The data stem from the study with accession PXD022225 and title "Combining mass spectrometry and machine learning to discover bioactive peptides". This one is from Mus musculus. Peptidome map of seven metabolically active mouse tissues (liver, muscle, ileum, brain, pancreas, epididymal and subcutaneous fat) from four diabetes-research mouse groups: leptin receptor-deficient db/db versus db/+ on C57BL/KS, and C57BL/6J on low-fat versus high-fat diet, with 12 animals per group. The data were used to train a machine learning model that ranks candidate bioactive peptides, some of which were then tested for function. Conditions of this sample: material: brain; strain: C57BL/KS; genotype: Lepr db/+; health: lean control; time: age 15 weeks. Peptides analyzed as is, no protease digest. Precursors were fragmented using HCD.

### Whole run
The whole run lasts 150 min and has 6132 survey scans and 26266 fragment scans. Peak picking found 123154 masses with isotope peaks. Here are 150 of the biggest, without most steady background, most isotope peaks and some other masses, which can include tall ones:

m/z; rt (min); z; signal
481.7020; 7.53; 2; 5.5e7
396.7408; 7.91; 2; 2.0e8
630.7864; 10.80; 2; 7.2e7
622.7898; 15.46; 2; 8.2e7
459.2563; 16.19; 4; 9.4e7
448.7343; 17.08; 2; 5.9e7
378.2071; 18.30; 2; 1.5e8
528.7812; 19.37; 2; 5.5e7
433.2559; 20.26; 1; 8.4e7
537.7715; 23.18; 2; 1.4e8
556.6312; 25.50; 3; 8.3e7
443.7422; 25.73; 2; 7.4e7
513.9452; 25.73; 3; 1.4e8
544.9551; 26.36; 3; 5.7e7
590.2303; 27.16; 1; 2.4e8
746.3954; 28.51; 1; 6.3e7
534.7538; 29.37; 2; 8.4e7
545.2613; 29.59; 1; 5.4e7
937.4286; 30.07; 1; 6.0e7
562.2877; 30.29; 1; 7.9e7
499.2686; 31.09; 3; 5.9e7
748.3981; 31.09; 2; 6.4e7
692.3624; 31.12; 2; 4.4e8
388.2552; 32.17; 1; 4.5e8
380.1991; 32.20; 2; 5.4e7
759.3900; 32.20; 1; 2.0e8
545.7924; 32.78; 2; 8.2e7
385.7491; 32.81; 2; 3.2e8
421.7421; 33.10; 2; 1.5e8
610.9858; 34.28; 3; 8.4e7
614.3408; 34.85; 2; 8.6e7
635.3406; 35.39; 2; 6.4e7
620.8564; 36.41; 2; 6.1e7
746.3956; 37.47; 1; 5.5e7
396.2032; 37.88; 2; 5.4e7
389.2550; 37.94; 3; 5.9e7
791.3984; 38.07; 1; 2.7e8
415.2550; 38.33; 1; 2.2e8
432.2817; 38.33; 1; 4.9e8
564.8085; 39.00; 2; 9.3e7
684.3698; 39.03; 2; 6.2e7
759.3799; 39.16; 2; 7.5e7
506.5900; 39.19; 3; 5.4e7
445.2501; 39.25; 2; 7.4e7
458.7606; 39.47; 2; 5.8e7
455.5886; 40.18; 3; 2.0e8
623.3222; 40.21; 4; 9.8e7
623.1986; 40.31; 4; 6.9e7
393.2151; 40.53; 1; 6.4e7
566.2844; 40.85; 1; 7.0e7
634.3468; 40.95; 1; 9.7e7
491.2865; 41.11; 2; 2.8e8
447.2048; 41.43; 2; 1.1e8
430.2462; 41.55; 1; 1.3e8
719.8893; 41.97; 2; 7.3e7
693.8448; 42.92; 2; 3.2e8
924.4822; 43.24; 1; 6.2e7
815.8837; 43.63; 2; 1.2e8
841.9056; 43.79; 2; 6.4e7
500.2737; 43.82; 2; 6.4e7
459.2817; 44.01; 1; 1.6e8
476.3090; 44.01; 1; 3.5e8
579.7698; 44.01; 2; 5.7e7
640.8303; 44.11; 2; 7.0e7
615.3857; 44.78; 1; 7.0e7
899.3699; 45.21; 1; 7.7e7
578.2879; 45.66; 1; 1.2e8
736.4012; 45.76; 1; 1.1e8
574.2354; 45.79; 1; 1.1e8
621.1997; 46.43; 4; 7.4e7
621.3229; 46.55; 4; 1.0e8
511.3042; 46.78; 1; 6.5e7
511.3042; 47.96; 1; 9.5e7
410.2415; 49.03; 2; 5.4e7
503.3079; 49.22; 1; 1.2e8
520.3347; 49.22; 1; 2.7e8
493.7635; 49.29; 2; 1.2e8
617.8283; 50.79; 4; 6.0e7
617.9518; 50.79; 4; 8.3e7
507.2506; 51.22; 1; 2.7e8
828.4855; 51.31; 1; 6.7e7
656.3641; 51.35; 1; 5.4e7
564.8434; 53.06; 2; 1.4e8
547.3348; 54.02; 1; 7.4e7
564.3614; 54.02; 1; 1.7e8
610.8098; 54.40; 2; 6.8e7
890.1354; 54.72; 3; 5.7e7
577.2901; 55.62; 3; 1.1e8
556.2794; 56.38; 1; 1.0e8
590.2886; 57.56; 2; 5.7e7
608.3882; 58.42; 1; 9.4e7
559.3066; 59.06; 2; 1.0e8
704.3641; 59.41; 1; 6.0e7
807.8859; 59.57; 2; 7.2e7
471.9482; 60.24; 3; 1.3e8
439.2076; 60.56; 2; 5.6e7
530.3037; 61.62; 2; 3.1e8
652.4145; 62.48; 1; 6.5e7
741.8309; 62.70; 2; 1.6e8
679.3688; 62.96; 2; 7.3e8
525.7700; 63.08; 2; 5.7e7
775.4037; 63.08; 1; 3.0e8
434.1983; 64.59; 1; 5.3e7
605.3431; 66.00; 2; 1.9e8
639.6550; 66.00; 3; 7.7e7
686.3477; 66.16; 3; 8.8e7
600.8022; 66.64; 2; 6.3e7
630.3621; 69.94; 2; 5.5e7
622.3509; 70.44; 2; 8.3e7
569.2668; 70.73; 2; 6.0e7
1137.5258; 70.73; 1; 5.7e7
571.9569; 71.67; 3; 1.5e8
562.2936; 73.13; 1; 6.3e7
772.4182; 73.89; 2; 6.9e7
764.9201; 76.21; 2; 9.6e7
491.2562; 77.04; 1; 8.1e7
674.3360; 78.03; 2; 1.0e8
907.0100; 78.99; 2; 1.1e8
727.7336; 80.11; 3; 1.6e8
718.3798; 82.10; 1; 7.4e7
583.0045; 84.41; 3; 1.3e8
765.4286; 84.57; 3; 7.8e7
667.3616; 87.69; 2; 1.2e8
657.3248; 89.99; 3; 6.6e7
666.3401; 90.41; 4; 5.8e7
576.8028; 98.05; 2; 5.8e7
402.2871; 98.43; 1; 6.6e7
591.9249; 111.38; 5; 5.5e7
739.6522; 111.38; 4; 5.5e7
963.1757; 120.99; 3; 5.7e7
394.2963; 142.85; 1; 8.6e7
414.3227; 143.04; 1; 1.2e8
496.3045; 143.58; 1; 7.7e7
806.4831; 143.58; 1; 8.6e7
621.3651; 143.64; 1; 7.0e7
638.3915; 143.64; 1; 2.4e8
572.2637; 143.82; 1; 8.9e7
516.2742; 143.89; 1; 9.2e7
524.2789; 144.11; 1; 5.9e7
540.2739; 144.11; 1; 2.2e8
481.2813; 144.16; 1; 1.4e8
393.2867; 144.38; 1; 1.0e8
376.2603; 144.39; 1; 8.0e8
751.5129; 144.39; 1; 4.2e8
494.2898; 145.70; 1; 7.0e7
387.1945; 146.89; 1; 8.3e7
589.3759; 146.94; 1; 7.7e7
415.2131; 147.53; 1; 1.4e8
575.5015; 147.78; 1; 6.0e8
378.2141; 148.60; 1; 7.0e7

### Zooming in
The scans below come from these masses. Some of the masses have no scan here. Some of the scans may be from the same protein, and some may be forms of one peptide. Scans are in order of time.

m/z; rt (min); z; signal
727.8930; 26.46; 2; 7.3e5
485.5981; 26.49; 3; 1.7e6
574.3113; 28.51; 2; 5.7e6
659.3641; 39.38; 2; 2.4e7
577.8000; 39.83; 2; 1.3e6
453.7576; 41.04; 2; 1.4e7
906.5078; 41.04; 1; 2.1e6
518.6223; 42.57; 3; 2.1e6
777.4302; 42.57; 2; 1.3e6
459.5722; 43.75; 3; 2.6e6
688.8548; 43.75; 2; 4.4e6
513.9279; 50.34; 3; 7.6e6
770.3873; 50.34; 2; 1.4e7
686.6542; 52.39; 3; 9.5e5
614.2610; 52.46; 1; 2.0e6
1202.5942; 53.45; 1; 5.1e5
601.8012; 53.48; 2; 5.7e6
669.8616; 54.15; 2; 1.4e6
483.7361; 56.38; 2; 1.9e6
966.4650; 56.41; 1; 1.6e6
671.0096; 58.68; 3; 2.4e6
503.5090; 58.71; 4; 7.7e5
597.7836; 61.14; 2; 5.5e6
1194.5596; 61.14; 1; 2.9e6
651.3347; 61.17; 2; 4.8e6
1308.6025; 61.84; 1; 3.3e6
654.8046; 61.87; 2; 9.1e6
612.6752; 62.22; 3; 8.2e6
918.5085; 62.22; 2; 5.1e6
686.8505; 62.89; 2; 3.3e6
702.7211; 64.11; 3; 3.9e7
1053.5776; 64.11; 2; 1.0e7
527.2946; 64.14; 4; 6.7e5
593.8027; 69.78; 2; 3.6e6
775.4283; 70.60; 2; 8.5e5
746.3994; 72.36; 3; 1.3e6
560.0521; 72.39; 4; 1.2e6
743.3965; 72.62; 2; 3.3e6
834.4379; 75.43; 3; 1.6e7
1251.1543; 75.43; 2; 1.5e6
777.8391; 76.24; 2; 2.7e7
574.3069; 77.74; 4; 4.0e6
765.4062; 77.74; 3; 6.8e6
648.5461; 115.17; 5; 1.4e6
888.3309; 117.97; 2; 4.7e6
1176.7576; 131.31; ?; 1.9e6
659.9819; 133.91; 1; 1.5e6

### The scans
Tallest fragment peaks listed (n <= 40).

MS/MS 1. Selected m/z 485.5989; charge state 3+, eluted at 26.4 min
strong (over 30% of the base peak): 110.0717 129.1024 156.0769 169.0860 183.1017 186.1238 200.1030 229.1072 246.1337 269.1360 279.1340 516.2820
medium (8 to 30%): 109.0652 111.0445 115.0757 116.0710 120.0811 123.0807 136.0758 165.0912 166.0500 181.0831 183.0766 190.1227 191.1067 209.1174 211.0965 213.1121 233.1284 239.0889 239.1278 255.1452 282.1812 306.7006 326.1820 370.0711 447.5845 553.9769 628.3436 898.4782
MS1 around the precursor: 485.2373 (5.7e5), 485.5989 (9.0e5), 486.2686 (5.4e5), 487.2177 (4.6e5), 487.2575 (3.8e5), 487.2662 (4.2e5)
Suggested sequence: AQATGKPAQYIAVH
Confidence: fairly high, 90%
Peak annotations:
imm(H)	110.0717
imm(Y)	136.0758
y(1)	156.0769
b(2)-NH3	183.0766
b(2)	200.1030
y(2)	255.1452
y(3)	326.1820
y(12)++	628.3436
y(8)	898.4782

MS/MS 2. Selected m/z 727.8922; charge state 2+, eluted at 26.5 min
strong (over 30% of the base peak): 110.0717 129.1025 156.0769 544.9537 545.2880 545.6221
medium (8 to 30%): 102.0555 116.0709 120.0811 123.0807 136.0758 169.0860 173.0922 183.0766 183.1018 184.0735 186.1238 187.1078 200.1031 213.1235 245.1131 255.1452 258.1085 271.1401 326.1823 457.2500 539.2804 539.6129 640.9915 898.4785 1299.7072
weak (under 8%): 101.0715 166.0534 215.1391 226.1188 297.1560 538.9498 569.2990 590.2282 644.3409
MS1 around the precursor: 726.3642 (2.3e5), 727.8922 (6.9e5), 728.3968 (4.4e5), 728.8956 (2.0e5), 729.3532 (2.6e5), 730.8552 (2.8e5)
Same neutral mass as scan 1, in a different charge state and at about the same time. Recurring here: that scan's b(2), y(1), y(2), y(3) and y(8).
Suggested sequence: AQATGKPAQYIAVH
Confidence: fairly high, 90%
Peak annotations:
imm(Q)	101.0715
imm(H)	110.0717
imm(Y)	136.0758
y(1)	156.0769
b(2)-NH3	183.0766
b(2)	200.1031
y(2)	255.1452
b(3)	271.1401
int. PAQ	297.1560
y(3)	326.1823
int. PAQYIA	644.3409
y(8)	898.4785
b(13)	1299.7072

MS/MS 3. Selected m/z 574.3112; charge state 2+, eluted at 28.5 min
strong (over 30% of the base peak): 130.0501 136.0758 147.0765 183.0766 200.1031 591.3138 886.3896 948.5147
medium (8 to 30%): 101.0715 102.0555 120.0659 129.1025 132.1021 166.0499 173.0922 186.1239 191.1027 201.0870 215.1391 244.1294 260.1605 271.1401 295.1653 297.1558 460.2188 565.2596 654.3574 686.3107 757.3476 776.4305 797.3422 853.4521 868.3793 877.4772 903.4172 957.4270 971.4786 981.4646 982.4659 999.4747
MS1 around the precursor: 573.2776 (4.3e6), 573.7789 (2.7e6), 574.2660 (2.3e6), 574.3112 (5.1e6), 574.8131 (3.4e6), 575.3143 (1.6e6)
Relative to scan 2, this peptide measures about 307.16 Da lighter. The peaks in common include that scan's b(2) and b(3). Moved by the same mass: that scan's y(8) to 591.3138 (y(5) here).
Suggested sequence: AQATGKPAQYI
Confidence: high, 99%
Peak annotations:
imm(Q)	101.0715
y(1)	132.1021
imm(Y)	136.0758
int. AT	173.0922
b(2)-NH3	183.0766
int. GK	186.1239
b(2)	200.1031
b(3)	271.1401
y(2)	295.1653
int. PAQ	297.1558
int. PAQY	460.2188
y(5)	591.3138
b(7)	654.3574
y(7)	776.4305
b(9)	853.4521
y(8)	877.4772
y(9)	948.5147

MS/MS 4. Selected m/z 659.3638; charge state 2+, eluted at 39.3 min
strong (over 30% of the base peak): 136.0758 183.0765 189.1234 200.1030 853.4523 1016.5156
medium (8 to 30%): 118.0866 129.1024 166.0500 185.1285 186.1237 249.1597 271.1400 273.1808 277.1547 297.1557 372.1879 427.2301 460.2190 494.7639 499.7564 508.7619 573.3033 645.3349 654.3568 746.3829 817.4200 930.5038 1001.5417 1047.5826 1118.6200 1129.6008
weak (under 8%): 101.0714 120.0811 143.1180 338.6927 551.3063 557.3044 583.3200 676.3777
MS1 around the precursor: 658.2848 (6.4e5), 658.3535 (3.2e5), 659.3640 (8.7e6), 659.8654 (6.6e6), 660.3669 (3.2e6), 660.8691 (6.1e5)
Relative to scan 2, this peptide measures about 137.06 Da lighter. The peaks in common include that scan's b(2) and b(3). Shifted by that mass: scan 2's y(2) to 118.0866 (y(1) here), y(3) to 189.1234 (y(2) here).
Suggested sequence: AQATGKPAQYIAV
Confidence: high, 99%
Peak annotations:
imm(Q)	101.0714
y(1)	118.0866
imm(Y)	136.0758
b(2)-NH3	183.0765
int. IA	185.1285
int. GK	186.1237
y(2)	189.1234
b(2)	200.1030
int. YI-CO	249.1597
b(3)	271.1400
int. YI	277.1547
int. PAQ	297.1557
b(4)	372.1879
b(9)++	427.2301
int. PAQY	460.2190
b(10)-H2O++	499.7564
b(10)++	508.7619
y(11)-NH3++	551.3063
b(6)	557.3044
int. PAQYI	573.3033
b(7)	654.3568
b(9)	853.4523
b(10)	1016.5156
y(10)	1047.5826
y(11)	1118.6200
b(11)	1129.6008

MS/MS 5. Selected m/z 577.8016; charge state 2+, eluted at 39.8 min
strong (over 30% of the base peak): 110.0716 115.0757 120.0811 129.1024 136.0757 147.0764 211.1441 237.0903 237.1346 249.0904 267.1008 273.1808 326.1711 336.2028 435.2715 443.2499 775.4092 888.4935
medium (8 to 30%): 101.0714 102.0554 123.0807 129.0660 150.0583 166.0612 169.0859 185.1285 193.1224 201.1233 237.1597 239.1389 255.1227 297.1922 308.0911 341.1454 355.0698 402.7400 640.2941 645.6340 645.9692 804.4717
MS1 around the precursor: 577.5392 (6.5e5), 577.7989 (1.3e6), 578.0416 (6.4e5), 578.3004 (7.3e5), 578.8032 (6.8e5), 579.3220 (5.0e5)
Suggested sequence: VHVVPDQLM[+15.9949]T
Confidence: fairly high, 95%
Peak annotations:
imm(Q)	101.0714
y(1)-H2O	102.0554
imm(H)	110.0716
b(2)	237.1346
y(2)-H2O	249.0904
y(2)	267.1008
b(3)	336.2028
int. PDQ	341.1454
b(4)	435.2715
b(7)	775.4092
b(8)	888.4935

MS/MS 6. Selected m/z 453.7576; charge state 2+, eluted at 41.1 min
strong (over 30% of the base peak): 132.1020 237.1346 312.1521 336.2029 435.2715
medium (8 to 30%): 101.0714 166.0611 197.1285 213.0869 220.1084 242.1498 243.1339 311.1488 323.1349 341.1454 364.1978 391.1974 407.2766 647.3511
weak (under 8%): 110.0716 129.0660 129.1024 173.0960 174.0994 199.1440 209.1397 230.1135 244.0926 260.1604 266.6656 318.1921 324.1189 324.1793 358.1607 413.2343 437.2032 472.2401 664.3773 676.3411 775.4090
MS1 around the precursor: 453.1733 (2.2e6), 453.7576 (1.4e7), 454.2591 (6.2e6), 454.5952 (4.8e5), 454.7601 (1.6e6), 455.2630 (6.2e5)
Compared with scan 5, this peptide measures about 248.09 Da lighter. Shared peaks include scan 5's b(2), b(3), b(4) and b(7).
Suggested sequence: VHVVPDQL
Confidence: high, 99%
Peak annotations:
imm(Q)	101.0714
imm(H)	110.0716
y(1)	132.1020
int. VP	197.1285
int. VV	199.1440
a(2)	209.1397
int. PD	213.0869
b(2)	237.1346
y(2)-H2O	242.1498
y(2)-NH3	243.1339
int. DQ	244.0926
y(2)	260.1604
b(5)++	266.6656
b(3)-H2O	318.1921
b(6)++	324.1793
b(3)	336.2029
int. PDQ	341.1454
y(3)-NH3	358.1607
a(4)	407.2766
b(4)	435.2715
y(4)	472.2401
b(6)	647.3511
b(7)	775.4090

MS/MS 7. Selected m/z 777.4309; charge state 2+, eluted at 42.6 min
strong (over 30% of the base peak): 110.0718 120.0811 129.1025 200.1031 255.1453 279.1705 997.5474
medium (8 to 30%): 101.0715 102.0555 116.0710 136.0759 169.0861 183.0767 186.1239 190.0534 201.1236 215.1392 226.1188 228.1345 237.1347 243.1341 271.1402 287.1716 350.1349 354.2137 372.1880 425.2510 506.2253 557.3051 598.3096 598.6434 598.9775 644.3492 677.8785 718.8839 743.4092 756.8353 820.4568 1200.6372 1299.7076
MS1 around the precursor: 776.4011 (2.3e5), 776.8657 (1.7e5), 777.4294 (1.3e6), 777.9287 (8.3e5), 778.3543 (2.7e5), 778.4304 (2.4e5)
Compared with scan 1, the neutral mass is about 99.07 Da heavier. Shared peaks include scan 1's b(2). Moved by the same mass, divided by the ion's charge: scan 1's y(1) to 255.1453 (y(2) here), y(2) to 354.2137 (y(3) here), y(3) to 425.2510 (y(4) here), y(8) to 997.5474 (y(9) here), y(12)++ to 677.8785 (y(13)++ here).
Suggested sequence: AQATGKPAQYIAVHV
Confidence: high, 99%
Peak annotations:
imm(Q)	101.0715
imm(H)	110.0718
imm(Y)	136.0759
b(2)-NH3	183.0767
int. GK	186.1239
b(2)	200.1031
y(2)-H2O	237.1347
y(2)	255.1453
b(3)	271.1402
int. TGK	287.1716
y(3)	354.2137
b(4)	372.1880
y(4)	425.2510
b(6)	557.3051
y(13)++	677.8785
b(14)++	718.8839
y(9)	997.5474
b(12)	1200.6372
b(13)	1299.7076

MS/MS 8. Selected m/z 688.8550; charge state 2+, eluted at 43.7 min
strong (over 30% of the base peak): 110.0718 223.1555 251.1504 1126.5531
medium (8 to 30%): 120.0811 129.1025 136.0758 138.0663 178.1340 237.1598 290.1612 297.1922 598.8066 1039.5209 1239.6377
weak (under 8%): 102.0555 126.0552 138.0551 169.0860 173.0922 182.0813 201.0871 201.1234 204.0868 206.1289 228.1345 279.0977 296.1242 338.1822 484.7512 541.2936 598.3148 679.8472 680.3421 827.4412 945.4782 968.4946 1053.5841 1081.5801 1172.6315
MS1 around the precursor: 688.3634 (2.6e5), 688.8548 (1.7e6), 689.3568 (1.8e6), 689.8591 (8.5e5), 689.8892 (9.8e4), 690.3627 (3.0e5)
Suggested sequence: HISPDRVYINY
Confidence: high, 99%
Peak annotations:
imm(H)	110.0718
imm(Y)	136.0758
y(1)	182.0813
int. IS	201.1234
a(2)	223.1555
int. IN	228.1345
b(2)	251.1504
y(2)-NH3	279.0977
y(2)	296.1242
b(3)	338.1822
b(8)++	484.7512
b(9)++	541.2936
b(10)++	598.3148
parent-H2O++	679.8472
parent-NH3++	680.3421
y(6)	827.4412
b(8)	968.4946
y(8)	1039.5209
a(9)	1053.5841
b(9)	1081.5801
y(9)	1126.5531
y(10)	1239.6377

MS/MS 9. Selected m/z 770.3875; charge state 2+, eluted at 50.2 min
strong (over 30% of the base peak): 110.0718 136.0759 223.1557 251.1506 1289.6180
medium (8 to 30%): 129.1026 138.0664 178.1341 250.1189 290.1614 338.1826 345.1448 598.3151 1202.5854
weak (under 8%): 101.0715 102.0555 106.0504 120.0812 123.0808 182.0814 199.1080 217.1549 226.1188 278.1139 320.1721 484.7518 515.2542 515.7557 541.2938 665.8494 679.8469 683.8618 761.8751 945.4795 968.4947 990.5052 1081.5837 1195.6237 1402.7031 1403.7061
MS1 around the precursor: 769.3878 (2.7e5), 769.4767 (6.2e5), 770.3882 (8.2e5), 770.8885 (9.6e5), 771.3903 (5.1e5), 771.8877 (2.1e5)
Against scan 8, this peptide measures about 163.07 Da heavier. Shared peaks include scan 8's b(2), b(3), b(8), b(8)++, b(9), b(9)++, b(10)++ and y(1). Shifted by that mass: scan 8's y(6) to 990.5052 (y(7) here), y(8) to 1202.5854 (y(9) here), y(9) to 1289.6180 (y(10) here), y(10) to 1402.7031 (y(11) here).
Suggested sequence: HISPDRVYINYY
Confidence: high, 99%
Peak annotations:
imm(H)	110.0718
imm(Y)	136.0759
y(1)	182.0814
a(2)	223.1557
int. NY-CO	250.1189
b(2)	251.1506
int. NY	278.1139
b(3)-H2O	320.1721
b(3)	338.1826
y(2)	345.1448
b(8)++	484.7518
b(9)++	541.2938
b(10)++	598.3151
b(11)++	679.8469
parent-NH3++	761.8751
b(8)	968.4947
y(7)	990.5052
b(9)	1081.5837
b(10)	1195.6237
y(9)	1202.5854
y(10)	1289.6180
y(11)	1402.7031
y(11) iso1	1403.7061

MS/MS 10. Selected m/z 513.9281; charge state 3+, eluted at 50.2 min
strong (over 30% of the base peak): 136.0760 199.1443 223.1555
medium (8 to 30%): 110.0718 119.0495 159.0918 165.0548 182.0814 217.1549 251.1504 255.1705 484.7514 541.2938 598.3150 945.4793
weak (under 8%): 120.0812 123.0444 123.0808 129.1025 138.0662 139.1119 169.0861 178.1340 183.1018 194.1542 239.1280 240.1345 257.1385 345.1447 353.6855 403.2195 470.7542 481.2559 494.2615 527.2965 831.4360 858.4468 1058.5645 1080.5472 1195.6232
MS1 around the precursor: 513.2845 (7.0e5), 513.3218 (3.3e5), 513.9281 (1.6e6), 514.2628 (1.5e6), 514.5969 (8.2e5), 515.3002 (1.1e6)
Same neutral mass as scan 9, at another charge and at about the same time. Shared peaks include that scan's b(2), b(8)++, b(9)++, b(10), b(10)++, y(1) and y(2).
Suggested sequence: HISPDRVYINYY
Confidence: high, 99%
Peak annotations:
imm(H)	110.0718
imm(Y)	136.0760
y(1)	182.0814
a(2)	223.1555
b(2)	251.1504
y(2)	345.1447
b(6)++	353.6855
b(7)++	403.2195
b(8)++	484.7514
b(9)++	541.2938
b(10)++	598.3150
b(10)	1195.6232

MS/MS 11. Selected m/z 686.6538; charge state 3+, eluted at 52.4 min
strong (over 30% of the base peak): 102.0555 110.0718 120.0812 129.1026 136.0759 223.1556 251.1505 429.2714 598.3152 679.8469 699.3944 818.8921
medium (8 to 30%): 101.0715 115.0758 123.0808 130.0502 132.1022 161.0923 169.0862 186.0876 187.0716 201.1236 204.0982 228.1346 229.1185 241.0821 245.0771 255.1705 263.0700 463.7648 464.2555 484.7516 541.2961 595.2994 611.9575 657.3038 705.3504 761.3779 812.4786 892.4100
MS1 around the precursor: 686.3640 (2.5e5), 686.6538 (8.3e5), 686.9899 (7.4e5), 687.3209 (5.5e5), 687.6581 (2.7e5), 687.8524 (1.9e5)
Against scan 10, this peptide measures about 518.18 Da heavier. Recurring here: scan 10's b(2), b(8)++, b(9)++ and b(10)++.
Suggested sequence: HISPDRVYINYYDM[+15.9949]NAA
Confidence: high, 99%
Peak annotations:
imm(H)	110.0718
imm(Y)	136.0759
y(2)	161.0923
int. NA	186.0876
int. IS	201.1236
a(2)	223.1556
int. IN	228.1346
b(2)	251.1505
int. DM[+15.9949]	263.0700
b(8)++	484.7516
b(9)++	541.2961
b(10)++	598.3152
b(11)++	679.8469
b(12)++	761.3779
b(13)++	818.8921
b(14)++	892.4100

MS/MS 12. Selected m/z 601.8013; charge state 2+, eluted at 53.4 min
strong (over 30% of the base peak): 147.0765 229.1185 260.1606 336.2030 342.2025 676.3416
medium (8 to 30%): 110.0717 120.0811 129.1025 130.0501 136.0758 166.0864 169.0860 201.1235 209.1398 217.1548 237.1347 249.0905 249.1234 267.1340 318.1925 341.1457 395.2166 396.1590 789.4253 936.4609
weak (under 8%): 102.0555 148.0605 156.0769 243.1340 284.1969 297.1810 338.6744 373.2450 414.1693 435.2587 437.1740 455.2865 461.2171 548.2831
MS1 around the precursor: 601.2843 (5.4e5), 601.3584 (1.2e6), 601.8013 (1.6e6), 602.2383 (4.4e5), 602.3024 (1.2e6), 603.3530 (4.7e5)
Suggested sequence: HVVPDQLM[+15.9949]TF
Confidence: high, 99%
Peak annotations:
imm(H)	110.0717
imm(F)	120.0811
y(1)	166.0864
a(2)	209.1398
b(2)	237.1347
int. M[+15.9949]T	249.0905
y(2)-H2O	249.1234
y(2)	267.1340
b(3)-H2O	318.1925
b(3)	336.2030
b(6)++	338.6744
int. PDQ	341.1457
b(7)++	395.2166
y(3)-H2O	396.1590
y(3)	414.1693
b(5)	548.2831
b(6)	676.3416
b(7)	789.4253
b(8)	936.4609

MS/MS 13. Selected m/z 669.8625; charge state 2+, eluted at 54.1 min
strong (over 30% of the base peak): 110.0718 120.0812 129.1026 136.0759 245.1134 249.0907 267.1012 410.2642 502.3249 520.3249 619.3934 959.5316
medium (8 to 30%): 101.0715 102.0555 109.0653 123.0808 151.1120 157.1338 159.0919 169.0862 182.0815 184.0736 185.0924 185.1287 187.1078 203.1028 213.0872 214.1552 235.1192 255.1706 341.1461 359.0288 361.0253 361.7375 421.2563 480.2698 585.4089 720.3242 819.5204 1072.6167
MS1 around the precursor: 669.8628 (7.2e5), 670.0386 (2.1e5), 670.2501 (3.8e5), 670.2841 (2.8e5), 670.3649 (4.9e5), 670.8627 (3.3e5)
Relative to scan 5, the neutral mass is about 184.12 Da heavier. Recurring here: that scan's y(2). Shifted by that mass: scan 5's b(2) to 421.2563 (b(4) here), b(3) to 520.3249 (b(5) here), b(4) to 619.3934 (b(6) here), b(7) to 959.5316 (b(9) here), b(8) to 1072.6167 (b(10) here).
Suggested sequence: IAVHVVPDQLM[+15.9949]T
Confidence: high, 99%
Peak annotations:
imm(Q)	101.0715
y(1)-H2O	102.0555
imm(H)	110.0718
a(2)	157.1338
b(2)	185.1287
y(2)-CH4SO	203.1028
y(2)-H2O	249.0907
y(2)	267.1012
int. PDQ	341.1461
b(4)	421.2563
b(9)++	480.2698
b(5)	520.3249
b(6)	619.3934
y(6)	720.3242
b(9)	959.5316
b(10)	1072.6167

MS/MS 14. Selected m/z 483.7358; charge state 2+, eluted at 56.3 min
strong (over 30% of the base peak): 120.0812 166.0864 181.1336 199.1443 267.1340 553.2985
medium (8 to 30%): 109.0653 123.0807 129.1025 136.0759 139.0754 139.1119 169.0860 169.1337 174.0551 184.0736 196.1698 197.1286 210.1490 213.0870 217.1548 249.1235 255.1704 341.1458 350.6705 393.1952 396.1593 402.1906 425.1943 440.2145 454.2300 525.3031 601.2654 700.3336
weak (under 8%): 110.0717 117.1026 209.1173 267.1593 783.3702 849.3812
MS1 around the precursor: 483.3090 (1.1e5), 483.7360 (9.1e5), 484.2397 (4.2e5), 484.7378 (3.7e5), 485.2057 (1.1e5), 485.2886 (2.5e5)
Against scan 12, the neutral mass is about 236.13 Da lighter. Recurring here: scan 12's y(1) and y(2). Moved by the same mass: that scan's b(6) to 440.2145 (b(4) here), b(7) to 553.2985 (b(5) here), b(8) to 700.3336 (b(6) here).
Suggested sequence: VPDQLM[+15.9949]TF
Confidence: high, 99%
Peak annotations:
imm(F)	120.0812
y(1)	166.0864
a(2)	169.1337
b(2)	197.1286
int. PD	213.0870
y(2)-H2O	249.1235
y(2)	267.1340
int. PDQ	341.1458
y(3)-H2O	396.1593
b(4)	440.2145
int. PDQL	454.2300
a(5)	525.3031
b(5)	553.2985
int. PDQLM[+15.9949]	601.2654
b(6)	700.3336
b(7)-H2O	783.3702
y(7)-H2O	849.3812

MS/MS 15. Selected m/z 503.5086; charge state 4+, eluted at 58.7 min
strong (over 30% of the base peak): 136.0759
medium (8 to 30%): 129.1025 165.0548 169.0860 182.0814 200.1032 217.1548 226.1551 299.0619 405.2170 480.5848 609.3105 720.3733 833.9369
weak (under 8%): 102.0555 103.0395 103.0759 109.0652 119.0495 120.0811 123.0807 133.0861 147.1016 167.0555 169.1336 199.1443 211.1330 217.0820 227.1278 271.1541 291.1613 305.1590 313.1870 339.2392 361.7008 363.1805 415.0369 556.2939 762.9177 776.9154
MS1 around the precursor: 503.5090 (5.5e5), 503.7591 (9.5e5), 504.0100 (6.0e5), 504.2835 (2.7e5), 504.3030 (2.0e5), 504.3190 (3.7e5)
Compared with scan 10, this peptide measures about 471.24 Da heavier. Shared peaks include that scan's y(1). Shifted by that mass, divided by the ion's charge: that scan's b(8)++ to 720.3733 (b(12)++ here), b(9)++ to 776.9154 (b(13)++ here), b(10)++ to 833.9369 (b(14)++ here).
Suggested sequence: SDRLHISPDRVYINYY
Confidence: fairly high, 90%
Peak annotations:
imm(Y)	136.0759
y(1)	182.0814
b(5)++	305.1590
b(6)++	361.7008
b(7)++	405.2170
b(12)+++	480.5848
b(14)+++	556.2939
b(5)	609.3105
b(12)++	720.3733
b(13)++	776.9154
b(14)++	833.9369

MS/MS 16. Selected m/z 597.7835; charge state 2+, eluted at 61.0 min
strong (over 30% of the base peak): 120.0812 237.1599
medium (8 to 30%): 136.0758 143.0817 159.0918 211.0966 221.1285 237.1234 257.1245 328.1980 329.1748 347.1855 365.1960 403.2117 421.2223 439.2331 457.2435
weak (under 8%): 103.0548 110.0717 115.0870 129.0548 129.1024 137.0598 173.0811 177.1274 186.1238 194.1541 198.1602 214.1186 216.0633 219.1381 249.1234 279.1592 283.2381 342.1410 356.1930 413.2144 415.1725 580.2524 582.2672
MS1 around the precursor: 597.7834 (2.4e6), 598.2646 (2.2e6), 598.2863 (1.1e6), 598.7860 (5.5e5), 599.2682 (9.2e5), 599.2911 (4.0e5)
Suggested sequence: AANVGWNGSTFA
Confidence: fairly high, 90%
Peak annotations:
a(2)	115.0870
imm(F)	120.0812
b(2)	143.0817
imm(W)	159.0918
int. NV-CO	186.1238
int. NV	214.1186
int. TF-CO	221.1285
y(2)	237.1234
int. TF	249.1234
b(3)	257.1245
a(4)	328.1980
b(4)	356.1930
b(5)	413.2144
int. GWNG	415.1725
b(6)-NH3	582.2672

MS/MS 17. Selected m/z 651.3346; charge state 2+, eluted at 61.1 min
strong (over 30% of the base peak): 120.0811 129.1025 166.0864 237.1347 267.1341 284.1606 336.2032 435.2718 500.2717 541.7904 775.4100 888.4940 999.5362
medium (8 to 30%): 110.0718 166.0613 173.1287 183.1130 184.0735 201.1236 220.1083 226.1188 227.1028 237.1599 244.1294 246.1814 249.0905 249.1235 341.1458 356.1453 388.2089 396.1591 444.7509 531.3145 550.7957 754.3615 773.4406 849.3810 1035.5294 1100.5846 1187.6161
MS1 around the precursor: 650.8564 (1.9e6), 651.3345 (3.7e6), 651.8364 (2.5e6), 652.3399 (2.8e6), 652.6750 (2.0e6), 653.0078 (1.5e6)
Compared with scan 12, the neutral mass is about 99.07 Da heavier. Recurring here: scan 12's y(1) and y(2). Moved by the same mass, divided by the ion's charge: that scan's b(2) to 336.2032 (b(3) here), b(3) to 435.2718 (b(4) here), b(6) to 775.4100 (b(7) here), b(6)++ to 388.2089 (b(7)++ here), b(7) to 888.4940 (b(8) here).
Suggested sequence: VHVVPDQLM[+15.9949]TF
Confidence: high, 99%
Peak annotations:
imm(H)	110.0718
imm(F)	120.0811
y(1)	166.0864
b(2)	237.1347
int. M[+15.9949]T	249.0905
y(2)-H2O	249.1235
y(2)	267.1341
b(3)	336.2032
int. PDQ	341.1458
b(7)++	388.2089
y(3)-H2O	396.1591
b(4)	435.2718
b(8)++	444.7509
b(7)	775.4100
y(7)-H2O	849.3810
b(8)	888.4940
b(9)	1035.5294
Likely also present: ISTPEELGLDKV [z=2] - b(2) 201.1236, y(2) 246.1814, y(5) 531.3145, y(7) 773.4406, y(9) 999.5362, y(10) 1100.5846, y(11) 1187.6161

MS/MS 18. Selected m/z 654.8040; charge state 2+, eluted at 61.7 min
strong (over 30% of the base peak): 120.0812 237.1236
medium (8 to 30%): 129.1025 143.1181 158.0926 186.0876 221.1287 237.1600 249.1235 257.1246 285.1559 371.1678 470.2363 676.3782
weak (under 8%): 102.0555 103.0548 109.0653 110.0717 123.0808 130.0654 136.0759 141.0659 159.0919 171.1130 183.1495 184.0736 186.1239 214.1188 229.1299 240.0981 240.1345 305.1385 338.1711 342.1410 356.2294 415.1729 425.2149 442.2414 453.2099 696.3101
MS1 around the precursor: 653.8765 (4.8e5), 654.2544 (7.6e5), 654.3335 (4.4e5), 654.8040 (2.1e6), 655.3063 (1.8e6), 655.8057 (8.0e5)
Compared with scan 16, the neutral mass is about 114.04 Da heavier. Recurring here: scan 16's y(2). Moved by the same mass: that scan's b(2) to 257.1246 (b(3) here), b(3) to 371.1678 (b(4) here), b(4) to 470.2363 (b(5) here).
Suggested sequence: NAANVGWNGSTFA
Confidence: high, 99%
Peak annotations:
imm(F)	120.0812
a(2)	158.0926
imm(W)	159.0919
b(2)	186.0876
int. NV-CO	186.1239
int. NV	214.1188
int. TF-CO	221.1287
a(3)	229.1299
y(2)	237.1236
b(3)-NH3	240.0981
int. TF	249.1235
b(3)	257.1246
int. ANV	285.1559
y(3)	338.1711
b(4)	371.1678
int. GWNG	415.1729
a(5)	442.2414
b(5)-NH3	453.2099
b(5)	470.2363
b(7)-NH3	696.3101

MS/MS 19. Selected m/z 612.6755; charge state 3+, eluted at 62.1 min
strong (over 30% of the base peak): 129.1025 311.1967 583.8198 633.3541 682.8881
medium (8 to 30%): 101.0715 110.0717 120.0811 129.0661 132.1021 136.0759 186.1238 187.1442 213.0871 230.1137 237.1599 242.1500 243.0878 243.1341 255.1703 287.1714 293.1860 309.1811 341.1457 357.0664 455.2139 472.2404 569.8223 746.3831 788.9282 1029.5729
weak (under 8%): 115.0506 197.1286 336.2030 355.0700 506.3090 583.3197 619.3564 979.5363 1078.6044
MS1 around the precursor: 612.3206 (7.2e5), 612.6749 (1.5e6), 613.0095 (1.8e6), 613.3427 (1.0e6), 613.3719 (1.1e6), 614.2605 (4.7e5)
Relative to scan 6, this peptide measures about 929.50 Da heavier. Recurring here: scan 6's y(1) and y(4). Shifted by that mass, divided by the ion's charge: that scan's b(6)++ to 788.9282 (b(15)++ here).
Suggested sequence: TGKPAQYIAVHVVPDQL
Confidence: high, 99%
Peak annotations:
imm(Q)	101.0715
imm(H)	110.0717
y(1)	132.1021
imm(Y)	136.0759
y(2)-H2O	242.1500
y(2)-NH3	243.1341
b(3)	287.1714
int. VHV	336.2030
int. PDQ	341.1457
y(4)-NH3	455.2139
y(4)	472.2404
b(6)	583.3197
b(11)++	583.8198
b(12)++	633.3541
b(13)++	682.8881
b(7)	746.3831
b(15)++	788.9282
b(10)	1029.5729

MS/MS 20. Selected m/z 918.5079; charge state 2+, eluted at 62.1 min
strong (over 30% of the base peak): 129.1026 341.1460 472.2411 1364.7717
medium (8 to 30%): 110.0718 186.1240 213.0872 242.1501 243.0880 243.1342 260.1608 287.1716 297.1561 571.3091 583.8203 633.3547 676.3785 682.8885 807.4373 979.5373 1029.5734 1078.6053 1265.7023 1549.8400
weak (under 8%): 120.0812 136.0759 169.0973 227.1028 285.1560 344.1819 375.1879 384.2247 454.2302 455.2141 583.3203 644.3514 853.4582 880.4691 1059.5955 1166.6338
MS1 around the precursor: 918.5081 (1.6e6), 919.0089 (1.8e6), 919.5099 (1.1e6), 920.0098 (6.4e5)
Same neutral mass as scan 19, in a different charge state and at about the same time. Recurring here: that scan's b(3), b(6), b(10), b(11)++, b(12)++, b(13)++ and y(4).
Suggested sequence: TGKPAQYIAVHVVPDQL
Confidence: high, 99%
Peak annotations:
imm(H)	110.0718
imm(Y)	136.0759
int. PA	169.0973
int. GK	186.1240
int. PD	213.0872
y(2)-H2O	242.1501
y(2)-NH3	243.1342
y(2)	260.1608
b(3)	287.1716
int. PAQ	297.1561
int. PDQ	341.1460
y(3)	375.1879
b(4)	384.2247
y(4)-H2O	454.2302
y(4)-NH3	455.2141
y(4)	472.2411
y(5)	571.3091
b(6)	583.3203
b(11)++	583.8203
b(12)++	633.3547
b(13)++	682.8885
y(7)	807.4373
b(10)	1029.5734
b(11)	1166.6338
b(12)	1265.7023
b(13)	1364.7717
y(14)	1549.8400

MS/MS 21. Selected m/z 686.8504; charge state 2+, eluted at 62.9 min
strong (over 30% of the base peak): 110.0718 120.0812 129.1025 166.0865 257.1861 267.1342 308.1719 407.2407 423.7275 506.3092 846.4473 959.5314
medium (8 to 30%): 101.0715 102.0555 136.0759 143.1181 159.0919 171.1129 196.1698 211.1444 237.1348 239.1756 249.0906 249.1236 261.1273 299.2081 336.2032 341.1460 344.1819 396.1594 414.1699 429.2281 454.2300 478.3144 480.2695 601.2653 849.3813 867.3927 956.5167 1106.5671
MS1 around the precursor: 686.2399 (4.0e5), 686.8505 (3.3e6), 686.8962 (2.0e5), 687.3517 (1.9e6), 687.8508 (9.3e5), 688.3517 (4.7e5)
Compared with scan 17, this peptide measures about 71.03 Da heavier. Recurring here: scan 17's y(1) and y(2). Moved by the same mass, divided by the ion's charge: scan 17's b(2) to 308.1719 (b(3) here), b(3) to 407.2407 (b(4) here), b(4) to 506.3092 (b(5) here), b(7) to 846.4473 (b(8) here), b(7)++ to 423.7275 (b(8)++ here).
Suggested sequence: AVHVVPDQLM[+15.9949]TF
Confidence: high, 99%
Peak annotations:
imm(Q)	101.0715
imm(H)	110.0718
imm(F)	120.0812
a(2)	143.1181
y(1)	166.0865
b(2)	171.1129
int. VH	237.1348
int. M[+15.9949]T	249.0906
y(2)-H2O	249.1236
int. LM[+15.9949]	261.1273
y(2)	267.1342
b(3)	308.1719
int. VHV	336.2032
int. PDQ	341.1460
y(3)-H2O	396.1594
b(4)	407.2407
y(3)	414.1699
b(8)++	423.7275
int. PDQL	454.2300
a(5)	478.3144
b(9)++	480.2695
b(5)	506.3092
int. PDQLM[+15.9949]	601.2653
b(8)	846.4473
y(7)-H2O	849.3813
y(7)	867.3927
b(9)	959.5314
b(10)	1106.5671

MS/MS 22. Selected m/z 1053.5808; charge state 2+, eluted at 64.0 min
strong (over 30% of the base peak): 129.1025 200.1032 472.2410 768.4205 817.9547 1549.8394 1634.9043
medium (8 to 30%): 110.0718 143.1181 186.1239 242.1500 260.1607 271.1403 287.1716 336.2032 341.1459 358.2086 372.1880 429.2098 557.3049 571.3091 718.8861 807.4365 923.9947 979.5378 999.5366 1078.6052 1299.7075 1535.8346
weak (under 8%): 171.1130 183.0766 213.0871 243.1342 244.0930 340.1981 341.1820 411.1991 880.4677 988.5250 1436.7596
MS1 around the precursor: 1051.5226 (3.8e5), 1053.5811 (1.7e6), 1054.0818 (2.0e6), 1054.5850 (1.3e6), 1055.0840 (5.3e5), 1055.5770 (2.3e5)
Against scan 19, the neutral mass is about 270.14 Da heavier. Shared peaks include scan 19's y(4). Shifted by that mass, divided by the ion's charge: scan 19's b(3) to 557.3049 (b(6) here), b(10) to 1299.7075 (b(13) here), b(11)++ to 718.8861 (b(14)++ here), b(12)++ to 768.4205 (b(15)++ here), b(13)++ to 817.9547 (b(16)++ here).
Suggested sequence: AQATGKPAQYIAVHVVPDQL
Confidence: high, 99%
Peak annotations:
imm(H)	110.0718
int. AV-CO	143.1181
int. AV	171.1130
b(2)-NH3	183.0766
int. GK	186.1239
b(2)	200.1032
int. PD	213.0871
y(2)-H2O	242.1500
y(2)-NH3	243.1342
int. DQ	244.0930
y(2)	260.1607
b(3)	271.1403
int. TGK	287.1716
int. VHV	336.2032
int. PDQ	341.1459
int. ATGK	358.2086
b(4)	372.1880
b(5)-H2O	411.1991
b(5)	429.2098
y(4)	472.2410
b(6)	557.3049
y(5)	571.3091
b(14)++	718.8861
b(15)++	768.4205
y(7)	807.4365
b(16)++	817.9547
b(18)++	923.9947
b(13)	1299.7075
b(14)	1436.7596
b(15)	1535.8346
y(14)	1549.8394
b(16)	1634.9043

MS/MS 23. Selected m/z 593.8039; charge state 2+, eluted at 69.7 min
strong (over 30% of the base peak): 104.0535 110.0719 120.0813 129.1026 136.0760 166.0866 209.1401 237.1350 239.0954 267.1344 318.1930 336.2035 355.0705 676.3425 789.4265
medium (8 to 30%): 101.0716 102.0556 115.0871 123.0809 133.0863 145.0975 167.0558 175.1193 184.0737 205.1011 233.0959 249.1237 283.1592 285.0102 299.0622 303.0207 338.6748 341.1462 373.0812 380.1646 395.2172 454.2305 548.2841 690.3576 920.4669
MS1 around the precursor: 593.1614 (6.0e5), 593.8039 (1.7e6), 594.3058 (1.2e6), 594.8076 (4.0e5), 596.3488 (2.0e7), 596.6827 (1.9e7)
Relative to scan 12, the neutral mass is about 15.99 Da lighter. Recurring here: that scan's b(3), b(5), b(6), b(6)++, b(7), b(7)++, y(1) and y(2). Shifted by that mass: scan 12's b(8) to 920.4669.
Suggested sequence: HVVPDQLMTF
Confidence: high, 99%
Peak annotations:
imm(Q)	101.0716
imm(M)	104.0535
imm(H)	110.0719
imm(F)	120.0813
y(1)	166.0866
int. MT-CO	205.1011
a(2)	209.1401
int. MT	233.0959
b(2)	237.1350
y(2)-H2O	249.1237
y(2)	267.1344
b(3)-H2O	318.1930
b(3)	336.2035
b(6)++	338.6748
int. PDQ	341.1462
y(3)-H2O	380.1646
b(7)++	395.2172
int. PDQL	454.2305
b(5)	548.2841
b(6)	676.3425
b(7)	789.4265
b(8)	920.4669

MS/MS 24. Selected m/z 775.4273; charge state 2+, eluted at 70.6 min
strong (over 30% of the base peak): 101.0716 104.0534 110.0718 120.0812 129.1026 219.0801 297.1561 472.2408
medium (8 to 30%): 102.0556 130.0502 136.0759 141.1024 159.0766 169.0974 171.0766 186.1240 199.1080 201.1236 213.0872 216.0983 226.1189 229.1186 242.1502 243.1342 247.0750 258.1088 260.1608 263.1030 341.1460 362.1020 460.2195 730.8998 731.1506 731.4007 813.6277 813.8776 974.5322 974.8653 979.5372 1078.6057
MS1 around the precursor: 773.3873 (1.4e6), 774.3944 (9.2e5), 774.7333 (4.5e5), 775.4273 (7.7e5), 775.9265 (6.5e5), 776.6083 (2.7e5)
Relative to scan 20, this peptide measures about 286.16 Da lighter. Shared peaks include scan 20's y(2) and y(4). Shifted by that mass: that scan's b(6) to 297.1561 (b(3) here), b(12) to 979.5372 (b(9) here), b(13) to 1078.6057 (b(10) here).
Suggested sequence: PAQYIAVHVVPDQL
Confidence: fairly high, 90%
Peak annotations:
imm(Q)	101.0716
imm(H)	110.0718
imm(Y)	136.0759
a(2)	141.1024
b(2)	169.0974
y(2)-H2O	242.1502
y(2)-NH3	243.1342
y(2)	260.1608
b(3)	297.1561
int. PDQ	341.1460
b(4)	460.2195
y(4)	472.2408
b(9)	979.5372
b(10)	1078.6057

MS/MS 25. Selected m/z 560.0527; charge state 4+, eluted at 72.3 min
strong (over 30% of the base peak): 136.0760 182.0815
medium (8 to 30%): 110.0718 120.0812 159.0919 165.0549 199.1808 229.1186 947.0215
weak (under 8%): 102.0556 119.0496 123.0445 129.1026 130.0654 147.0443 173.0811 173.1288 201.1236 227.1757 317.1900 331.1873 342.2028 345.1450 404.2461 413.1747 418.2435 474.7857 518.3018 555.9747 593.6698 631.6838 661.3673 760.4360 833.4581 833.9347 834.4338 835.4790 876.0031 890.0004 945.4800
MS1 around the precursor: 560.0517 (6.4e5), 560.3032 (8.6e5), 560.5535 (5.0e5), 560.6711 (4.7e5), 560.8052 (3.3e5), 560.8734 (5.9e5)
Against scan 15, the neutral mass is about 226.18 Da heavier. Shared peaks include that scan's y(1). Moved by the same mass, divided by the ion's charge: scan 15's b(5) to 835.4790 (b(7) here), b(5)++ to 418.2435 (b(7)++ here), b(6)++ to 474.7857 (b(8)++ here), b(7)++ to 518.3018 (b(9)++ here), b(12)++ to 833.4581 (b(14)++ here).
Suggested sequence: LLSDRLHISPDRVYINYY
Confidence: fairly high, 90%
Peak annotations:
imm(H)	110.0718
imm(Y)	136.0760
int. LS-CO	173.1288
y(1)	182.0815
a(2)	199.1808
int. LS	201.1236
b(2)	227.1757
y(2)	345.1450
b(7)++	418.2435
b(8)++	474.7857
b(9)++	518.3018
b(14)+++	555.9747
b(15)+++	593.6698
b(16)+++	631.6838
b(14)++	833.4581
b(7)	835.4790
b(15)++	890.0004
b(16)++	947.0215

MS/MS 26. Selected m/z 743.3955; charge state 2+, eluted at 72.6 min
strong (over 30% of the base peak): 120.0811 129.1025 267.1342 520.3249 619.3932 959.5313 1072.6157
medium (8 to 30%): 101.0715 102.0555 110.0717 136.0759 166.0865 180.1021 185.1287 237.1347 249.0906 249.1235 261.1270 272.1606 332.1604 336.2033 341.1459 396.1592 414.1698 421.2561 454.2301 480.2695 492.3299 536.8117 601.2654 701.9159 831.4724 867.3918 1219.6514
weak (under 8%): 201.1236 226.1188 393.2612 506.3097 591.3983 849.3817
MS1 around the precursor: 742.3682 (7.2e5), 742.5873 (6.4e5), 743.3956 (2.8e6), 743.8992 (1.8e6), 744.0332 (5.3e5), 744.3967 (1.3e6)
Relative to scan 21, the neutral mass is about 113.09 Da heavier. The peaks in common include scan 21's y(1), y(2), y(3) and y(7). Moved by the same mass, divided by the ion's charge: that scan's b(3) to 421.2561 (b(4) here), b(4) to 520.3249 (b(5) here), b(5) to 619.3932 (b(6) here), b(8) to 959.5313 (b(9) here), b(8)++ to 480.2695 (b(9)++ here).
Suggested sequence: IAVHVVPDQLM[+15.9949]TF
Confidence: high, 99%
Peak annotations:
imm(Q)	101.0715
imm(H)	110.0717
imm(F)	120.0811
y(1)	166.0865
b(2)	185.1287
int. VH	237.1347
int. M[+15.9949]T	249.0906
y(2)-H2O	249.1235
int. LM[+15.9949]	261.1270
y(2)	267.1342
int. VHV	336.2033
int. PDQ	341.1459
a(4)	393.2612
y(3)-H2O	396.1592
y(3)	414.1698
b(4)	421.2561
int. PDQL	454.2301
b(9)++	480.2695
a(5)	492.3299
b(5)	520.3249
b(10)++	536.8117
a(6)	591.3983
int. PDQLM[+15.9949]	601.2654
b(6)	619.3932
b(8)	831.4724
y(7)-H2O	849.3817
y(7)	867.3918
b(9)	959.5313
b(10)	1072.6157
b(11)	1219.6514

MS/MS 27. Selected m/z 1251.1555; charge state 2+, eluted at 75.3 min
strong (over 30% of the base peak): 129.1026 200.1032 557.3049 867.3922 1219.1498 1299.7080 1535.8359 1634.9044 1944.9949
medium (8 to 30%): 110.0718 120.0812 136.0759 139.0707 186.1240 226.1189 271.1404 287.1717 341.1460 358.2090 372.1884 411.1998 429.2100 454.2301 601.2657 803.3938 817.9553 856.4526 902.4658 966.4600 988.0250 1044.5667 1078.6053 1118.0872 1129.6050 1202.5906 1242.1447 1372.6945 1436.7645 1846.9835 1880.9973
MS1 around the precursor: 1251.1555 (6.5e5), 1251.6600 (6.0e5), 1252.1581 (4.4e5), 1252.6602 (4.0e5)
Against scan 26, the neutral mass is about 1015.52 Da heavier. Shared peaks include that scan's y(7). Shifted by that mass, divided by the ion's charge: scan 26's b(4) to 1436.7645 (b(14) here), b(5) to 1535.8359 (b(15) here), b(6) to 1634.9044 (b(16) here), b(8) to 1846.9835 (b(18) here), b(9)++ to 988.0250 (b(19)++ here).
Suggested sequence: AQATGKPAQYIAVHVVPDQLM[+15.9949]TF
Confidence: high, 99%
Peak annotations:
imm(H)	110.0718
imm(F)	120.0812
imm(Y)	136.0759
int. GK	186.1240
b(2)	200.1032
b(3)	271.1404
int. TGK	287.1717
int. PDQ	341.1460
int. ATGK	358.2090
b(4)	372.1884
b(5)-H2O	411.1998
b(5)	429.2100
int. PDQL	454.2301
b(6)	557.3049
int. PDQLM[+15.9949]	601.2657
y(7)-CH4SO	803.3938
b(16)++	817.9553
y(7)	867.3922
y(8)-CH4SO	902.4658
y(8)	966.4600
b(19)++	988.0250
b(20)++	1044.5667
b(21)++	1118.0872
b(11)	1129.6050
y(10)	1202.5906
parent-CH4SO++	1219.1498
parent-H2O++	1242.1447
b(13)	1299.7080
y(12)	1372.6945
b(14)	1436.7645
b(15)	1535.8359
b(16)	1634.9044
b(18)	1846.9835
y(17)-CH4SO	1880.9973
y(17)	1944.9949

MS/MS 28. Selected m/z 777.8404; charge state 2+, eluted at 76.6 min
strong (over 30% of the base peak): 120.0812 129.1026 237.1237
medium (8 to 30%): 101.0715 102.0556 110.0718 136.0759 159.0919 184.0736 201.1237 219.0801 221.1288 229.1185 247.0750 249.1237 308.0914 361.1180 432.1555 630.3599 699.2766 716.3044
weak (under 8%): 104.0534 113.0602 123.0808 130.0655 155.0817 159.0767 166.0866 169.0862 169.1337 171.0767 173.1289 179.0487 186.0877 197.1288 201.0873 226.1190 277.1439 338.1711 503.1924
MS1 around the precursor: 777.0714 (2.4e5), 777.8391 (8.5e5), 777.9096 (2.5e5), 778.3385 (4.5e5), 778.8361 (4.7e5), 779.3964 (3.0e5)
Relative to scan 18, the neutral mass is about 246.07 Da heavier. The peaks in common include that scan's y(2) and y(3). Moved by the same mass: scan 18's b(2) to 432.1555 (b(4) here), b(3) to 503.1924 (b(5) here), b(5) to 716.3044 (b(7) here).
Suggested sequence: DMNAANVGWNGSTFA
Confidence: high, 99%
Peak annotations:
imm(M)	104.0534
imm(F)	120.0812
imm(W)	159.0919
int. NA	186.0877
a(2)	219.0801
int. TF-CO	221.1288
y(2)	237.1237
b(2)	247.0750
int. TF	249.1237
y(3)	338.1711
b(3)	361.1180
b(4)	432.1555
b(5)	503.1924
b(7)-NH3	699.2766
b(7)	716.3044

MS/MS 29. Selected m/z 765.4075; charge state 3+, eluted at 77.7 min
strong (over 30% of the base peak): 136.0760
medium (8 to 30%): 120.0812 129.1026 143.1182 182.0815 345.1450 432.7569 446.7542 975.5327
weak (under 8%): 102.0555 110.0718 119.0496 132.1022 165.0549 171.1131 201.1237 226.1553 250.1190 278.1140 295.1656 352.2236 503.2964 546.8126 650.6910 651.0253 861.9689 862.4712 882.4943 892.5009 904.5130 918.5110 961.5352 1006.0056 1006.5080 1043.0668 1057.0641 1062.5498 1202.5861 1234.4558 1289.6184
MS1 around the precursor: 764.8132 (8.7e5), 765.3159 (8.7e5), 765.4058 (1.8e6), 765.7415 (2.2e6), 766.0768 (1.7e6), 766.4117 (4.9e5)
Compared with scan 25, this peptide measures about 57.02 Da heavier. Shared peaks include that scan's y(1) and y(2). Moved by the same mass, divided by the ion's charge: that scan's b(7) to 892.5009 (b(8) here), b(7)++ to 446.7542 (b(8)++ here), b(8)++ to 503.2964 (b(9)++ here), b(9)++ to 546.8126 (b(10)++ here), b(14)++ to 861.9689 (b(15)++ here).
Suggested sequence: GLLSDRLHISPDRVYINYY
Confidence: high, 99%
Peak annotations:
imm(H)	110.0718
imm(Y)	136.0760
a(2)	143.1182
b(2)	171.1131
y(1)	182.0815
int. LS	201.1237
int. NY-CO	250.1190
int. NY	278.1140
y(2)	345.1450
b(8)++	446.7542
b(9)++	503.2964
b(10)++	546.8126
b(15)++	861.9689
b(15)++ iso1	862.4712
b(8)	892.5009
b(16)++	918.5110
b(17)++	975.5327
y(16)++	1006.0056
y(16)++ iso1	1006.5080
b(18)++	1057.0641
y(17)++	1062.5498
y(9)	1202.5861
y(10)	1289.6184

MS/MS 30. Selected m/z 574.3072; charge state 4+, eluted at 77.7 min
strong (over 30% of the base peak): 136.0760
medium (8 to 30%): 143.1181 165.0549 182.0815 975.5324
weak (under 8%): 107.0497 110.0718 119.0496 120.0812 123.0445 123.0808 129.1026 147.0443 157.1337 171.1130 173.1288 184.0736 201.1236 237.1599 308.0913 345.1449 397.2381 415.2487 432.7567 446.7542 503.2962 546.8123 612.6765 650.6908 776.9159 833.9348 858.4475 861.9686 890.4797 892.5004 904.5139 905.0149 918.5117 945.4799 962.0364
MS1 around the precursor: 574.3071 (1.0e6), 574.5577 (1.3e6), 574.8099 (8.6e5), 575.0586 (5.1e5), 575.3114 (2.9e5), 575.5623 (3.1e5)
The same neutral mass as scan 29, at another charge and at about the same time. The peaks in common include that scan's b(8)++, b(9)++, b(10)++, b(15)++, b(16)++, b(17)++, y(1) and y(2).
Suggested sequence: GLLSDRLHISPDRVYINYY
Confidence: fairly high, 90%
Peak annotations:
imm(H)	110.0718
imm(Y)	136.0760
a(2)	143.1181
b(2)	171.1130
int. LS-CO	173.1288
y(1)	182.0815
int. LS	201.1236
y(2)	345.1449
b(8)++	446.7542
b(9)++	503.2962
b(10)++	546.8123
b(16)+++	612.6765
b(17)+++	650.6908
b(15)++	861.9686
b(8)	892.5004
b(16)++	918.5117
b(17)++	975.5324

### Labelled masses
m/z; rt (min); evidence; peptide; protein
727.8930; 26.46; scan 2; AQATGKPAQYIAVH; Mif
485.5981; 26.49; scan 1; AQATGKPAQYIAVH; Mif
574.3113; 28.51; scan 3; AQATGKPAQYI; Mif
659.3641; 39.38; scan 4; AQATGKPAQYIAV; Mif
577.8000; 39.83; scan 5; VHVVPDQLM[+15.9949]T; Mif
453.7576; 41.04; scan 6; VHVVPDQL; Mif
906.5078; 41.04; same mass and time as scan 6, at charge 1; VHVVPDQL; Mif
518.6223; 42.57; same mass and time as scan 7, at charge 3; AQATGKPAQYIAVHV; Mif
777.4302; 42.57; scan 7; AQATGKPAQYIAVHV; Mif
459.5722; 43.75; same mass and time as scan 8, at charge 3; HISPDRVYINY; Mif
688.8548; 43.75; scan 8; HISPDRVYINY; Mif
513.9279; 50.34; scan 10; HISPDRVYINYY; Mif
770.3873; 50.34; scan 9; HISPDRVYINYY; Mif
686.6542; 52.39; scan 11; HISPDRVYINYYDM[+15.9949]NAA; Mif
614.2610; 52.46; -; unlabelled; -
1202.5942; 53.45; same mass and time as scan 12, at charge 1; HVVPDQLM[+15.9949]TF; Mif
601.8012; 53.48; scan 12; HVVPDQLM[+15.9949]TF; Mif
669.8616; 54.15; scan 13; IAVHVVPDQLM[+15.9949]T; Mif
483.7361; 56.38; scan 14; VPDQLM[+15.9949]TF; Mif
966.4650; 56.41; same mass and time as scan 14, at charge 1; VPDQLM[+15.9949]TF; Mif
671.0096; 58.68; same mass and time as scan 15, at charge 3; SDRLHISPDRVYINYY; Mif
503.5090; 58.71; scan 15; SDRLHISPDRVYINYY; Mif
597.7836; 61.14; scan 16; AANVGWNGSTFA; Mif
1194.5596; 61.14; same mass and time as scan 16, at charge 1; AANVGWNGSTFA; Mif
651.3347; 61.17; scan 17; VHVVPDQLM[+15.9949]TF; Mif
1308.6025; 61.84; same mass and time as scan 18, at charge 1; NAANVGWNGSTFA; Mif
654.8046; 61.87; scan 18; NAANVGWNGSTFA; Mif
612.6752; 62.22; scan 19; TGKPAQYIAVHVVPDQL; Mif
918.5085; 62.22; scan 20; TGKPAQYIAVHVVPDQL; Mif
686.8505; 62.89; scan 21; AVHVVPDQLM[+15.9949]TF; Mif
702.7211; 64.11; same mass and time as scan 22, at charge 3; AQATGKPAQYIAVHVVPDQL; Mif
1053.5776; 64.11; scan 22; AQATGKPAQYIAVHVVPDQL; Mif
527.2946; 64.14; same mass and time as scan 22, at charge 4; AQATGKPAQYIAVHVVPDQL; Mif
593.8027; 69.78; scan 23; HVVPDQLMTF; Mif
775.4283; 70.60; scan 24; PAQYIAVHVVPDQL; Mif
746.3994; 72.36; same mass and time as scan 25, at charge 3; LLSDRLHISPDRVYINYY; Mif
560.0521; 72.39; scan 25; LLSDRLHISPDRVYINYY; Mif
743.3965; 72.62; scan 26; IAVHVVPDQLM[+15.9949]TF; Mif
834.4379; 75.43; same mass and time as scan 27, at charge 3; AQATGKPAQYIAVHVVPDQLM[+15.9949]TF; Mif
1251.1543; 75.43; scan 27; AQATGKPAQYIAVHVVPDQLM[+15.9949]TF; Mif
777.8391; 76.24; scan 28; DMNAANVGWNGSTFA; Mif
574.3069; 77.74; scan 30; GLLSDRLHISPDRVYINYY; Mif
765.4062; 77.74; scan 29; GLLSDRLHISPDRVYINYY; Mif
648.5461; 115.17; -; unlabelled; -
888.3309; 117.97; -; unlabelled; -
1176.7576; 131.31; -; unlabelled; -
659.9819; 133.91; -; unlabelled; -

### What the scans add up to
- Scans 1, 2, 3, 4, 5, 6, 7, 8, 9, 10, 11, 12, 13, 14, 15, 16, 17, 18, 19, 20, 21, 22, 23, 24, 25, 26, 27, 28, 29 and 30: 25 peptides of Macrophage migration inhibitory factor (Mif, P34884). These scans cover residues 28-50 and 82-115 of its 115 residues.